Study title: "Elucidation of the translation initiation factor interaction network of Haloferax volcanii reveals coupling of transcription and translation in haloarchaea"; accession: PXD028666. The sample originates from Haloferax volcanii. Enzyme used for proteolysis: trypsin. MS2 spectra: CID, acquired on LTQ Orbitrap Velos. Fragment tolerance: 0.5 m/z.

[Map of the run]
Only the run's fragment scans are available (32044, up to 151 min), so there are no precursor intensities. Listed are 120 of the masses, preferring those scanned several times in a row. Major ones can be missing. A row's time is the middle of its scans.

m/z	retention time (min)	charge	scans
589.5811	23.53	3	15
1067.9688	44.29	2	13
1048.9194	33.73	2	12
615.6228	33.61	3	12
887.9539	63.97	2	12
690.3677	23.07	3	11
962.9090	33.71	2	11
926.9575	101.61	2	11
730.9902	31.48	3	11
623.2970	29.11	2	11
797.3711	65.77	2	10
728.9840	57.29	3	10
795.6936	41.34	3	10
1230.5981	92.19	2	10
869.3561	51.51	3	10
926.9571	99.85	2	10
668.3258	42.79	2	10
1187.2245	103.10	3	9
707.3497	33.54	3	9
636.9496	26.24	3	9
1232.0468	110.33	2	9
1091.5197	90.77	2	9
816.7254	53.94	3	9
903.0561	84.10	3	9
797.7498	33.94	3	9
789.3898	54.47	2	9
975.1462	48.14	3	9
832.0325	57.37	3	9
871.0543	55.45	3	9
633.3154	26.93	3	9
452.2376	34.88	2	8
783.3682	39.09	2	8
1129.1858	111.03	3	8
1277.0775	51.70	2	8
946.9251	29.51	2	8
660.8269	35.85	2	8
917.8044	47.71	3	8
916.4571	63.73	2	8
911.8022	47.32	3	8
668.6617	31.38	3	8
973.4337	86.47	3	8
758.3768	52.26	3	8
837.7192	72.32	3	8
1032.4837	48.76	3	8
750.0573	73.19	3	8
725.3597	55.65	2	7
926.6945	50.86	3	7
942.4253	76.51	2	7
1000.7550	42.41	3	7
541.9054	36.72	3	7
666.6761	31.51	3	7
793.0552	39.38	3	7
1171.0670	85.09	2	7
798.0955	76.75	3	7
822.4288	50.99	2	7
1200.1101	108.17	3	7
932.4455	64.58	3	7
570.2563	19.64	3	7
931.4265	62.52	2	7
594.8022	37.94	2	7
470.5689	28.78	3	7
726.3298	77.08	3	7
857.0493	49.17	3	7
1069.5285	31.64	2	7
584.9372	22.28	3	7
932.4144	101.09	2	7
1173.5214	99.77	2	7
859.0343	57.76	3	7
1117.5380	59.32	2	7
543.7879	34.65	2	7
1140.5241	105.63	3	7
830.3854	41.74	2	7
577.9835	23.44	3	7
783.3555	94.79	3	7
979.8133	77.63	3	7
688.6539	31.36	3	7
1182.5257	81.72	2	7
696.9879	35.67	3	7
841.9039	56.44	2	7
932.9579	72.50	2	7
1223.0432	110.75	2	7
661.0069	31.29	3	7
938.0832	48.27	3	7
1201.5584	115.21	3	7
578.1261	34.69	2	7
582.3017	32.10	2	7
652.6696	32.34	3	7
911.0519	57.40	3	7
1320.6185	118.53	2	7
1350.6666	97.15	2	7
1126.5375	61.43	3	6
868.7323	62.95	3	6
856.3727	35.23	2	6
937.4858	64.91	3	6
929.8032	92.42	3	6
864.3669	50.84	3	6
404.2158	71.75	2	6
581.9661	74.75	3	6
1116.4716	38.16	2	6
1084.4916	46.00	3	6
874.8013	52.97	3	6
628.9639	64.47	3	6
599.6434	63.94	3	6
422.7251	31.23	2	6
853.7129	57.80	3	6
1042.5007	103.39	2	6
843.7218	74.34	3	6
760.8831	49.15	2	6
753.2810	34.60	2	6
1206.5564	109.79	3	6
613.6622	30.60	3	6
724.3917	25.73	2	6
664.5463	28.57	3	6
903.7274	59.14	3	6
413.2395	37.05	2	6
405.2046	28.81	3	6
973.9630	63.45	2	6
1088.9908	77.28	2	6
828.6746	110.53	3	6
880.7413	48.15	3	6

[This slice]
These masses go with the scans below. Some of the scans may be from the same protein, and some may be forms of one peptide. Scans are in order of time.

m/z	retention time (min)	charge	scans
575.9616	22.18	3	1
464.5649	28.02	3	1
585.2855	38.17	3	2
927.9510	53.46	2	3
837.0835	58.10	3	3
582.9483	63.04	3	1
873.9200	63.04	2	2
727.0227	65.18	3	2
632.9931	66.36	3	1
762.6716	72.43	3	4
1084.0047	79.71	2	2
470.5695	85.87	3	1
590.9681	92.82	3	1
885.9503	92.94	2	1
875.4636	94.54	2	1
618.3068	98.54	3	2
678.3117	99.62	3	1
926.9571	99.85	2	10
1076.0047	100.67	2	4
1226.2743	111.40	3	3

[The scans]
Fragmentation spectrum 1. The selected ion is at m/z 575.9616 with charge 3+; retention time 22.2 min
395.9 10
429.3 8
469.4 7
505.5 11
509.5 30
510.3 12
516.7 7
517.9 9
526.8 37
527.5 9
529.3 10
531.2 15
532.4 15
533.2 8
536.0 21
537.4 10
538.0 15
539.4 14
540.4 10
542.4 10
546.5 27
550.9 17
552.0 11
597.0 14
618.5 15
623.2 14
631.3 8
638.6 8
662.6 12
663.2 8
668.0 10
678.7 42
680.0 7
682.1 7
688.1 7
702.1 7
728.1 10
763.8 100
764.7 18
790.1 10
Candidate: TVAVYSEADKHGGHVR, 60%; alternatively anything else, 40%
Labelled peaks: 597.0 y11²⁺; 678.7 y12²⁺; 728.1 y13²⁺; 763.8 y14²⁺

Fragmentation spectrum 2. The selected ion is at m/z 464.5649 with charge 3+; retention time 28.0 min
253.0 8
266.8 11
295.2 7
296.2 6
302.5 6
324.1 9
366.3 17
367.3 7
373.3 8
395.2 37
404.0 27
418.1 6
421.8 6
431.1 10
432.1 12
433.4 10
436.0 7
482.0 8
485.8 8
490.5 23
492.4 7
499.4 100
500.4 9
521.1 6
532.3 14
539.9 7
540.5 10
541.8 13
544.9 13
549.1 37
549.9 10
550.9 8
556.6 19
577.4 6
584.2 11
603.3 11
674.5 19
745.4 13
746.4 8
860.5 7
Candidate: GEVM(+15.99)VGEAIDISR, 90%
Labelled peaks: 295.2 b6²⁺; 302.5 y5²⁺; 395.2 b8²⁺; 421.8 y8-H2O²⁺; 431.1 y8²⁺; 433.4 b4; 490.5 y4; 532.3 b5; 544.9 y10-H2O²⁺; 603.3 y5 or y11²⁺; 674.5 y6; 860.5 y8

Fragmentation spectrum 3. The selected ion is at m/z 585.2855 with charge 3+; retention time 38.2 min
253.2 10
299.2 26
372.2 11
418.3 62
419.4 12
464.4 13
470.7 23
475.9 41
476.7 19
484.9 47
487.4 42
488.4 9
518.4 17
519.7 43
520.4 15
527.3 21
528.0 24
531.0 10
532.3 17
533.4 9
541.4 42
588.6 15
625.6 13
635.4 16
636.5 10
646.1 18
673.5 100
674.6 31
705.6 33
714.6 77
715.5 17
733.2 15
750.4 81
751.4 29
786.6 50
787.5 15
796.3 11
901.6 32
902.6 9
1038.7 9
Candidate: YYHDHHDISVVNVR, 99%
Labelled peaks: 299.2 a2; 464.4 b3; 475.9 b7-H2O²⁺; 484.9 b7²⁺; 487.4 y4; 488.4 y4 M+1; 519.7 y9²⁺; 531.0 y13³⁺; 532.3 b8-H2O²⁺; 541.4 b8²⁺; 588.6 y10²⁺; 646.1 y11²⁺; 673.5 y6; 674.6 y6 M+1; 714.6 y12²⁺; 786.6 y7; 787.5 y7 M+1; 796.3 y13²⁺; 901.6 y8; 902.6 y8 M+1; 1038.7 y9

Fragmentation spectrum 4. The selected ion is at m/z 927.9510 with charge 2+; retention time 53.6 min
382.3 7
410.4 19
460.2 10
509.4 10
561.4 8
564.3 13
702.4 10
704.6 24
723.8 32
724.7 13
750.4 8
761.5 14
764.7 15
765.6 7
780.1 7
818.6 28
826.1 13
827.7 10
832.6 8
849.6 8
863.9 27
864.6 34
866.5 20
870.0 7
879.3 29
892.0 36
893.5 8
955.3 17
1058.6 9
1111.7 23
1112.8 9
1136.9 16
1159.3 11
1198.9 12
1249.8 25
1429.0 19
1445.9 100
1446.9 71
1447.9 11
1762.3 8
Candidate: GAPAIPVGDASTGGSNSSGPR, 90%
Labelled peaks: 382.3 a5; 410.4 b5; 704.6 y7; 723.8 y16²⁺; 750.4 a9; 761.5 y8; 780.1 y17²⁺; 818.6 y9; 849.6 b10; 1249.8 y14; 1445.9 y16; 1446.9 y16 M+1

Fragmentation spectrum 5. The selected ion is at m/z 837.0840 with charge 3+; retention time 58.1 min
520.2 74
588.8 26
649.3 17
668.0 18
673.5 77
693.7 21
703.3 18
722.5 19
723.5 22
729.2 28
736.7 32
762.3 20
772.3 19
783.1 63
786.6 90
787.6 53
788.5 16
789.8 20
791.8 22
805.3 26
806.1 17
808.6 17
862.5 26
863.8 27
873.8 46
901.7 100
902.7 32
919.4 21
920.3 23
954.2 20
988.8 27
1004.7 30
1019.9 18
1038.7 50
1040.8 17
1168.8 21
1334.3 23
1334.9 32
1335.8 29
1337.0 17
Against scan 3, this peptide measures about 755.40 Da heavier. Shared peaks include scan 3's y6, y7, y8, y9 and y9²⁺. Moved by the same mass, divided by the ion's charge: that scan's b7²⁺ to 862.5 (b15²⁺ here).
Candidate: AAGETLGRYYHDHHDISVVNVR, 90%
Labelled peaks: 520.2 y9²⁺; 668.0 b12²⁺; 673.5 y6; 736.7 b13²⁺; 786.6 y7; 787.6 y7 M+1; 805.3 b14²⁺; 862.5 b15²⁺; 901.7 y8; 902.7 y8 M+1; 919.4 b16²⁺ or b9; 1038.7 y9; 1040.8 y17²⁺; 1334.9 b12; 1335.8 b12 M+1

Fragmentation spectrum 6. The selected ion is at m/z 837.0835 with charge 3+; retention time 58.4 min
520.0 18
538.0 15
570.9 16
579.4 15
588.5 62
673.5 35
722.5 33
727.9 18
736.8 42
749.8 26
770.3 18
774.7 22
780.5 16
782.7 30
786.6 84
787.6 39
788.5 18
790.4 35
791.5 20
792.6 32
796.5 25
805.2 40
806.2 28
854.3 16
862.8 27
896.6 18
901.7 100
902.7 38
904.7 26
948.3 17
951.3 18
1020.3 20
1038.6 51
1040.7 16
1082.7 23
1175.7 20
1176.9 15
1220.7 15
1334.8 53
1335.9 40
Same precursor as scan 5 and at about the same time. Recurring here: scan 5's b14²⁺, b15²⁺, y6, y7, y8, y9, y9²⁺ and y17²⁺.
Candidate: AAGETLGRYYHDHHDISVVNVR, 90%
Labelled peaks: 520.0 y9²⁺; 588.5 y10²⁺; 673.5 y6; 736.8 b13²⁺; 786.6 y7; 787.6 y7 M+1; 805.2 b14²⁺; 862.8 b15²⁺; 901.7 y8; 902.7 y8 M+1; 1038.6 y9; 1040.7 y17²⁺; 1082.7 b10; 1175.7 y10; 1176.9 y10 M+1; 1334.8 b12; 1335.9 b12 M+1

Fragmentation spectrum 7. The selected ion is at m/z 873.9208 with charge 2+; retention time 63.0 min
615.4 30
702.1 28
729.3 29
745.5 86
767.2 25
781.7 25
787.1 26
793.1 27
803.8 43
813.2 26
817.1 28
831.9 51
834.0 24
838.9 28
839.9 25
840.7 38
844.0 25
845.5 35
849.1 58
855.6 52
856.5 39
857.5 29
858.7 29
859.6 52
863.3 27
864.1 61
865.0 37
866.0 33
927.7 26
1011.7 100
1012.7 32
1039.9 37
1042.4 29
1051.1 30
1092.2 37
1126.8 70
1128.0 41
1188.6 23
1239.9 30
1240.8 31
Candidate: AADSYLDHESVIEAAR, 99%
Labelled peaks: 702.1 y12²⁺; 745.5 y7; 787.1 b15²⁺; 838.9 y15²⁺; 855.6 b8-H2O; 1011.7 y9; 1012.7 y9 M+1; 1126.8 y10; 1128.0 y10 M+1; 1188.6 b11; 1239.9 y11

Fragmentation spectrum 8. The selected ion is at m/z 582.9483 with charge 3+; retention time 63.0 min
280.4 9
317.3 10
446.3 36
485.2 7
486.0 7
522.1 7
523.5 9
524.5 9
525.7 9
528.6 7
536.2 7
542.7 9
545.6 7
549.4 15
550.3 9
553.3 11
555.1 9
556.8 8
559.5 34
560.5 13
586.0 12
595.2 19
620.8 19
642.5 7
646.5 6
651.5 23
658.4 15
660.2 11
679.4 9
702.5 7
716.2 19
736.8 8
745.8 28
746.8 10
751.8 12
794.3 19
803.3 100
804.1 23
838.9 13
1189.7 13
Candidate: AADSYLDHESVIEAAR, 99%
Labelled peaks: 280.4 y5²⁺; 317.3 y3; 446.3 y4; 545.6 b10²⁺; 559.5 y5; 560.5 y5 M+1; 586.0 b11-H2O²⁺; 595.2 b11²⁺; 620.8 y11²⁺; 642.5 b12-H2O²⁺; 651.5 b12²⁺; 658.4 y6; 716.2 b13²⁺; 745.8 y13²⁺; 751.8 b14²⁺; 803.3 y14²⁺

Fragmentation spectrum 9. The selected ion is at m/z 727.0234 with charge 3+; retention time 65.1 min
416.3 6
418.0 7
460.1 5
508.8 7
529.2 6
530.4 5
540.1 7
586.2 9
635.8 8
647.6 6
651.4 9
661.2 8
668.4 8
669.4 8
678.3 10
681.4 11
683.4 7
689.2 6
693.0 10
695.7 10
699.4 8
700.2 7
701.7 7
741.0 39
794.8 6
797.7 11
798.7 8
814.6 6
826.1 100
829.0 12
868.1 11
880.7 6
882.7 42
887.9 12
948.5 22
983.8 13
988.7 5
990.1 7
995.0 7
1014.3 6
Candidate: GGVAMIGLGESDSESKAQESVK, 90%
Labelled peaks: 416.3 b5; 529.2 b6; 586.2 b7; 661.2 y6; 681.4 b8-H2O; 695.7 b15²⁺; 699.4 b8; 741.0 y14²⁺; 797.7 y15²⁺; 826.1 y16²⁺; 882.7 y17²⁺; 983.8 y19²⁺

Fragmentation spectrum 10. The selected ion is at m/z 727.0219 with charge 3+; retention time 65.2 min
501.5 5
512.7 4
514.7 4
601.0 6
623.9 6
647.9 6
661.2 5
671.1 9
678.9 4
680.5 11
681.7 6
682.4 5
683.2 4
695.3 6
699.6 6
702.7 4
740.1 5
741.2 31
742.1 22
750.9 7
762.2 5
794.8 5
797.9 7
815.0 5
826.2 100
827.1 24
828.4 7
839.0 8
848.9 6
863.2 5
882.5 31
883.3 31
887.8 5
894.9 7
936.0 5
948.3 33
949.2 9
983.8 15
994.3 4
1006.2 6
The same precursor as scan 9 and at about the same time. The peaks in common include scan 9's b8, y14²⁺, y16²⁺, y17²⁺ and y19²⁺.
Candidate: GGVAMIGLGESDSESKAQESVK, 90%
Labelled peaks: 647.9 y12²⁺; 699.6 b8; 741.2 y14²⁺; 826.2 y16²⁺; 882.5 y17²⁺; 948.3 y18²⁺; 983.8 y19²⁺

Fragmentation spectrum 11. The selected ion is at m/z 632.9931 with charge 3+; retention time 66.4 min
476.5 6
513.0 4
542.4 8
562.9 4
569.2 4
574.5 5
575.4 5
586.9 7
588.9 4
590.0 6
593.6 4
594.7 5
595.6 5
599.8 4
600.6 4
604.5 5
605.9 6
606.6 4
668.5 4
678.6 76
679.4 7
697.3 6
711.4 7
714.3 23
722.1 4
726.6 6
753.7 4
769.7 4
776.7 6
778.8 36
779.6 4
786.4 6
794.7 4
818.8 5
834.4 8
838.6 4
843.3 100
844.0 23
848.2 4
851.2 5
Candidate: VIEEAPSPALSDDLRER, 90%
Labelled peaks: 542.4 b5; 678.6 y12²⁺; 714.3 y13²⁺; 778.8 y14²⁺; 843.3 y15²⁺

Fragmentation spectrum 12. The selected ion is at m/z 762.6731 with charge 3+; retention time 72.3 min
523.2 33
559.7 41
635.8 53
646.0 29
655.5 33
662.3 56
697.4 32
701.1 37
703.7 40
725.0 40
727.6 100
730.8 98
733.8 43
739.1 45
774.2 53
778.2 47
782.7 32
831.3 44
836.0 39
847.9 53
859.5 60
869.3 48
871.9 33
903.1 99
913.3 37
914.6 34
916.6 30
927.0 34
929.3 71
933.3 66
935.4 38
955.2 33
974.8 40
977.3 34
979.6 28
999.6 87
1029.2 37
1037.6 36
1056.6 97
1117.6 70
Candidate: MDDAVRQGDEIGGDYDSMIAK, 90%
Labelled peaks: 559.7 b10²⁺; 913.3 b17²⁺; 999.6 y9; 1056.6 y10; 1117.6 b10

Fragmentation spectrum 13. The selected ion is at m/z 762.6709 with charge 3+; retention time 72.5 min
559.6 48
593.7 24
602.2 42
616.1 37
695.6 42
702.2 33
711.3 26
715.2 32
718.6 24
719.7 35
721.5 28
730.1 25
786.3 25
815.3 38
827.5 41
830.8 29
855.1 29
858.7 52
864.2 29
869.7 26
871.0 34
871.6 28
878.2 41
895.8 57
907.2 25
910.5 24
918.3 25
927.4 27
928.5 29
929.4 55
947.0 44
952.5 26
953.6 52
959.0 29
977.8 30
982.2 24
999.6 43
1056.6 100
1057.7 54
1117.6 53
The same precursor as scan 12 and at about the same time. The peaks in common include scan 12's b10, b10²⁺, y9 and y10.
Candidate: MDDAVRQGDEIGGDYDSMIAK, 90%
Labelled peaks: 559.6 b10²⁺; 616.1 b11²⁺; 721.5 b14-H2O²⁺; 827.5 y7; 869.7 b16²⁺; 878.2 y16²⁺; 927.4 y17²⁺; 999.6 y9; 1056.6 y10; 1057.7 y10 M+1; 1117.6 b10

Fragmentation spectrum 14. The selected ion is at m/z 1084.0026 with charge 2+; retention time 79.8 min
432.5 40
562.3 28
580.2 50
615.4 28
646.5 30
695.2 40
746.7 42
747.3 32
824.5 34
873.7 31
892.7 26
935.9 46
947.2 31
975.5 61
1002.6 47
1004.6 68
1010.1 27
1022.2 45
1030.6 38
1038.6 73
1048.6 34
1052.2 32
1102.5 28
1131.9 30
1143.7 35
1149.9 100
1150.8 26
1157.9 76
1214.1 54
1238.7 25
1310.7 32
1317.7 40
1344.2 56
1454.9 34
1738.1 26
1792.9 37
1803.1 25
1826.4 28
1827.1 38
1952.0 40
Candidate: NNIDGTQQM(+15.99)FDAAVDVGVEK, 90%
Labelled peaks: 432.5 y4; 615.4 b6; 646.5 y6; 1002.6 y10; 1149.9 y11; 1150.8 y11 M+1; 1792.9 b17

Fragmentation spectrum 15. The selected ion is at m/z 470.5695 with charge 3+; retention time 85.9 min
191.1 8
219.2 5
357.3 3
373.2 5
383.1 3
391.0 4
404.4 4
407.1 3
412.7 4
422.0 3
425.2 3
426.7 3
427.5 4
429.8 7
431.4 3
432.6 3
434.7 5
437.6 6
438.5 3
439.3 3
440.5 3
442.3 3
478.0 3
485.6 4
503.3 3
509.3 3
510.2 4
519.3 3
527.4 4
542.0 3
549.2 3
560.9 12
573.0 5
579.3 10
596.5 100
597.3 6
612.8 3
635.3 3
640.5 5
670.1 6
Candidate: AFADFLGNHYVR, 99%
Labelled peaks: 191.1 a2; 560.9 y9²⁺; 596.5 y10²⁺

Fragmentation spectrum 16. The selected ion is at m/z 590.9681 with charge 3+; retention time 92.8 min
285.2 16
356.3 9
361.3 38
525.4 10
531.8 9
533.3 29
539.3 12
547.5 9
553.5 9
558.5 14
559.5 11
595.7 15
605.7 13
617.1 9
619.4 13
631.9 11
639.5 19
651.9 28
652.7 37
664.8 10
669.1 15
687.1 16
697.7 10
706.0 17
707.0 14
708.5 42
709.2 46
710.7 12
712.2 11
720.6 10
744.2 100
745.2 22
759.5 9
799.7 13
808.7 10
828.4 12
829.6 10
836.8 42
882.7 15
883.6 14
Candidate: VGQAILGHIGDAYDWR, 99%
Labelled peaks: 285.2 b3; 356.3 b4; 361.3 y2; 531.8 b11²⁺; 539.3 y14³⁺; 595.7 y10²⁺; 639.5 y4 or b7; 651.9 y11²⁺; 706.0 b14²⁺; 708.5 y12²⁺; 744.2 y13²⁺; 836.8 y15²⁺; 882.7 y7

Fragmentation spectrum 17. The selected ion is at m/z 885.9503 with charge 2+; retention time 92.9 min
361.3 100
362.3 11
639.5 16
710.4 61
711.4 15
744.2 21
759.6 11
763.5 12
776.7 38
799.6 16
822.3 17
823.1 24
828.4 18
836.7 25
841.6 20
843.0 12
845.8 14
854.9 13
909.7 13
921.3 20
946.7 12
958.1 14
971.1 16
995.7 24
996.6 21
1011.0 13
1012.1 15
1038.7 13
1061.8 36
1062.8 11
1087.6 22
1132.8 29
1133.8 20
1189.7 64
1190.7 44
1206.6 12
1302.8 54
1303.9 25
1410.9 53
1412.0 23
Same neutral mass as scan 16, in a different charge state and at about the same time. The peaks in common include scan 16's y2, y13²⁺ and y15²⁺.
Candidate: VGQAILGHIGDAYDWR, 99%
Labelled peaks: 361.3 y2; 362.3 y2 M+1; 639.5 y4 or b7; 710.4 y5; 711.4 y5 M+1; 744.2 y13²⁺; 759.6 b8-NH3; 776.7 b8; 836.7 y15²⁺; 946.7 b10; 995.7 y8; 1061.8 b11; 1062.8 b11 M+1; 1132.8 y9 or b12; 1189.7 y10; 1190.7 y10 M+1; 1302.8 y11; 1303.9 y11 M+1; 1410.9 b14; 1412.0 b14 M+1

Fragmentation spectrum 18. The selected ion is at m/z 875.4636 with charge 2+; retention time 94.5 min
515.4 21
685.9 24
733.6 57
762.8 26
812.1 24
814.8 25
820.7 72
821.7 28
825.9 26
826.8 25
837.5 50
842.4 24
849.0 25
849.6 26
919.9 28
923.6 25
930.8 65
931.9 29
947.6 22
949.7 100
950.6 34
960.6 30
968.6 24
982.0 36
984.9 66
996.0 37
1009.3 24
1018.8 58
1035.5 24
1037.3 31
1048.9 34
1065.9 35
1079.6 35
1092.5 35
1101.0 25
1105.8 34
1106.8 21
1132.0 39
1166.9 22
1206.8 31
Candidate: TMIVVTGVESPQIYGR, 90%
Labelled peaks: 733.6 y6; 820.7 y7; 821.7 y7 M+1; 930.8 b9; 931.9 b9 M+1; 949.7 y8; 950.6 y8 M+1; 1048.9 y9; 1105.8 y10; 1106.8 y10 M+1; 1206.8 y11

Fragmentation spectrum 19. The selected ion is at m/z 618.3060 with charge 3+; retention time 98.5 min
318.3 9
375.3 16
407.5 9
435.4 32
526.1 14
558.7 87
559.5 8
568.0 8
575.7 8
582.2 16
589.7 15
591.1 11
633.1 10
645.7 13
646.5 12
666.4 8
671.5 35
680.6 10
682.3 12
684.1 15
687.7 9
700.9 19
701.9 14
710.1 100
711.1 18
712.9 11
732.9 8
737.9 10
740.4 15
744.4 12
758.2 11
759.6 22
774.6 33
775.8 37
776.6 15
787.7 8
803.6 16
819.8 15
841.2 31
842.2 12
Candidate: M(+15.99)SAESTSVLDRVVSAER, 75%; alternatively anything else, 25%
Labelled peaks: 375.3 y3; 435.4 b4; 666.4 y12²⁺; 710.1 y13²⁺; 774.6 y14²⁺; 775.8 b15²⁺

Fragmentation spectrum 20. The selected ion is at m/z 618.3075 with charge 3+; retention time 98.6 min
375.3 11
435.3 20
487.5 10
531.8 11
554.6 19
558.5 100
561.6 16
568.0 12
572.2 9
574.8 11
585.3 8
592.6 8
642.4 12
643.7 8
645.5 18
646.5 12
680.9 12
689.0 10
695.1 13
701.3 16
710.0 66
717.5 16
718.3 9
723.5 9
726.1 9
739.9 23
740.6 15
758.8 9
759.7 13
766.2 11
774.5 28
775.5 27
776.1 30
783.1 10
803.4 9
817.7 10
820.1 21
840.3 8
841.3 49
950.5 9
Candidate: M(+15.99)SAESTSVLDRVVSAER, 90%
Labelled peaks: 375.3 y3; 435.3 b4; 710.0 y13²⁺; 739.9 b14²⁺; 774.5 y14²⁺; 840.3 b16²⁺

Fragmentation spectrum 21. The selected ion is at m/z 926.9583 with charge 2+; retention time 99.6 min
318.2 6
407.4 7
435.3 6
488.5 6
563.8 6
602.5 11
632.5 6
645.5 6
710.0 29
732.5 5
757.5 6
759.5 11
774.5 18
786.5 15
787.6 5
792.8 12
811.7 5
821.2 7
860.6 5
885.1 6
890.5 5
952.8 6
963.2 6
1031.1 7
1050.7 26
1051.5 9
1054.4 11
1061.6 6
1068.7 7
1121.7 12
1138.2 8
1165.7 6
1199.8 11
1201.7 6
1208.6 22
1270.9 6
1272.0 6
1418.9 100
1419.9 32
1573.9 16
Same neutral mass as scan 20, at another charge. The peaks in common include that scan's b4, y13²⁺ and y14²⁺.
Candidate: M(+15.99)SAESTSVLDRVVSAER, 60%; alternatively anything else, 40%
Labelled peaks: 407.4 a4; 435.3 b4; 710.0 y13²⁺; 774.5 y14²⁺; 1165.7 a11; 1418.9 y13; 1419.9 y13 M+1

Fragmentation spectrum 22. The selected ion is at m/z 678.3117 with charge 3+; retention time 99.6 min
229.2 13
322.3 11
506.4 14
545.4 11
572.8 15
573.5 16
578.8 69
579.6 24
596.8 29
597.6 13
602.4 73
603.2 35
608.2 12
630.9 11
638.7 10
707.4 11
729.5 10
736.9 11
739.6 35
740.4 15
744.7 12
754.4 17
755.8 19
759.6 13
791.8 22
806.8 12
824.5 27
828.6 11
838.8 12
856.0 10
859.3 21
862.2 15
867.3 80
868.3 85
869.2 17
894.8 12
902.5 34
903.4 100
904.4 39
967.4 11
Candidate: not identified

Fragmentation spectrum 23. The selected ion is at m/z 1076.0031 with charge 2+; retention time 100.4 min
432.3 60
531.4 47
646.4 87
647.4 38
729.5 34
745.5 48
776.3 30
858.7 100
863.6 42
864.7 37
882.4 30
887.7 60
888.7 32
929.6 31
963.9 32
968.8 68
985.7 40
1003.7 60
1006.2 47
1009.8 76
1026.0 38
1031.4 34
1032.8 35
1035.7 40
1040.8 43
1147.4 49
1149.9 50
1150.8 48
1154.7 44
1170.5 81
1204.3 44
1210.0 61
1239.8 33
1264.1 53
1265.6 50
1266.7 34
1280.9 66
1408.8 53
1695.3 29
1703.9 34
Against scan 14, the neutral mass is about 16.00 Da lighter. Recurring here: that scan's y4, y6 and y11.
Candidate: NNIDGTQQMFDAAVDVGVEK, 90%
Labelled peaks: 432.3 y4; 531.4 y5; 646.4 y6; 647.4 y6 M+1; 745.5 y7; 887.7 y9; 888.7 y9 M+1; 1149.9 y11; 1280.9 y12; 1408.8 y13; 1695.3 y16

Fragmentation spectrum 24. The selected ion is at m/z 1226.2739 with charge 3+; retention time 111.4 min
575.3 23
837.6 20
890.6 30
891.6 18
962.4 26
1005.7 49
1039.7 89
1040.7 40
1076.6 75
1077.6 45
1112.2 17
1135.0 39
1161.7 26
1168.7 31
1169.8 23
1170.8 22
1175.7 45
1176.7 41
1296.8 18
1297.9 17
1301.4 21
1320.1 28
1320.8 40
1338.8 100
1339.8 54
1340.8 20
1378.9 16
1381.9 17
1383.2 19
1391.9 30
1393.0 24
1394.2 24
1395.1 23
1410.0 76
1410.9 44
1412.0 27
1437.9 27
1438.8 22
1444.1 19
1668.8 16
Candidate: LLDREPLSDEKIPDSVDSTEVYVADVTDETAVR, 90%
Labelled peaks: 575.3 y5; 837.6 b7; 890.6 y8; 891.6 y8 M+1; 962.4 b17²⁺; 1005.7 y9; 1039.7 b9; 1040.7 b9 M+1; 1076.6 y10; 1077.6 y10 M+1; 1168.7 b10 or b32³⁺; 1175.7 y11; 1176.7 y11 M+1; 1296.8 b11; 1297.9 b11 M+1; 1301.4 b23²⁺; 1320.1 y24²⁺; 1320.8 y12-H2O; 1338.8 y12; 1339.8 y12 M+1; 1381.9 a12; 1391.9 b12-H2O; 1393.0 b12-H2O M+1; 1394.2 b25²⁺; 1410.0 b12; 1410.9 b12 M+1; 1437.9 y13; 1438.8 y13 M+1; 1444.1 b26²⁺; 1668.8 y30²⁺

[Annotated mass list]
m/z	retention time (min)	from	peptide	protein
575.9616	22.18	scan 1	TVAVYSEADKHGGHVR (uncertain)	Acetyl-CoA carboxylase biotin carboxylase subunit (A0A8T5CX39), if the peptide is right
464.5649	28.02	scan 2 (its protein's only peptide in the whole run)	GEVM(+15.99)VGEAIDISR	Imm-5-like domain-containing protein (A0A847TR18) (rests on one peptide)
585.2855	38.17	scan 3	YYHDHHDISVVNVR	azf
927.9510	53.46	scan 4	GAPAIPVGDASTGGSNSSGPR	Acetyl-CoA carboxylase biotin carboxylase subunit (A0A8T5CX39)
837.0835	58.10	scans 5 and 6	AAGETLGRYYHDHHDISVVNVR	azf
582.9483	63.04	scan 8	AADSYLDHESVIEAAR	Acetyl-CoA carboxylase biotin carboxylase subunit (A0A8T5CX39)
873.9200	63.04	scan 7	AADSYLDHESVIEAAR	Acetyl-CoA carboxylase biotin carboxylase subunit (A0A8T5CX39)
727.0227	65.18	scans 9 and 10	GGVAMIGLGESDSESKAQESVK	ftsZ1
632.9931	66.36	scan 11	VIEEAPSPALSDDLRER	Acetyl-CoA carboxylase biotin carboxylase subunit (A0A8T5CX39)
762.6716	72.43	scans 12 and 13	MDDAVRQGDEIGGDYDSMIAK	Acetyl-CoA carboxylase biotin carboxylase subunit (A0A8T5CX39)
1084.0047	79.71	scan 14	NNIDGTQQM(+15.99)FDAAVDVGVEK	azf
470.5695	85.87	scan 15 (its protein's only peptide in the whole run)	AFADFLGNHYVR	RnhA operon protein (A0A6C0UQ43) (rests on one peptide)
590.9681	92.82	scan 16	VGQAILGHIGDAYDWR	azf
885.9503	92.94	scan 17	VGQAILGHIGDAYDWR	azf
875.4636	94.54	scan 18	TMIVVTGVESPQIYGR	ftsZ1
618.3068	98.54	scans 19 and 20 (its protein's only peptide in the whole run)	M(+15.99)SAESTSVLDRVVSAER	ABC transporter permease (A0A8T5CIK8) (rests on one peptide)
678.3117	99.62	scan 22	no label	-
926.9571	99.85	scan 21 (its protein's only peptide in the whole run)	M(+15.99)SAESTSVLDRVVSAER (uncertain)	ABC transporter permease (A0A8T5CIK8), if the peptide is right (rests on one peptide)
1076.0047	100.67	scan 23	NNIDGTQQMFDAAVDVGVEK	azf
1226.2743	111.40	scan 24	LLDREPLSDEKIPDSVDSTEVYVADVTDETAVR	azf

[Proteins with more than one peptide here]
- Scans 3, 5, 6, 14, 16, 17, 23 and 24: 5 peptides of NAD-dependent glucose-6-phosphate dehydrogenase (azf, D4GS48). These scans cover residues 14-62, 90-109 and 157-178 of its 262 residues.
- Scans 4, 7, 8, 11, 12 and 13: 4 peptides of Acetyl-CoA carboxylase biotin carboxylase subunit (JK351_03570, A0A8T5CX39). These scans cover residues 56-71, 238-254, 367-387 and 492-512 of its 599 residues. Scan 1 may belong here too.
- Scans 9, 10 and 18: 2 peptides of Cell division protein FtsZ 1 (ftsZ1, Q48327). These scans cover residues 258-279 and 345-360 of its 379 residues.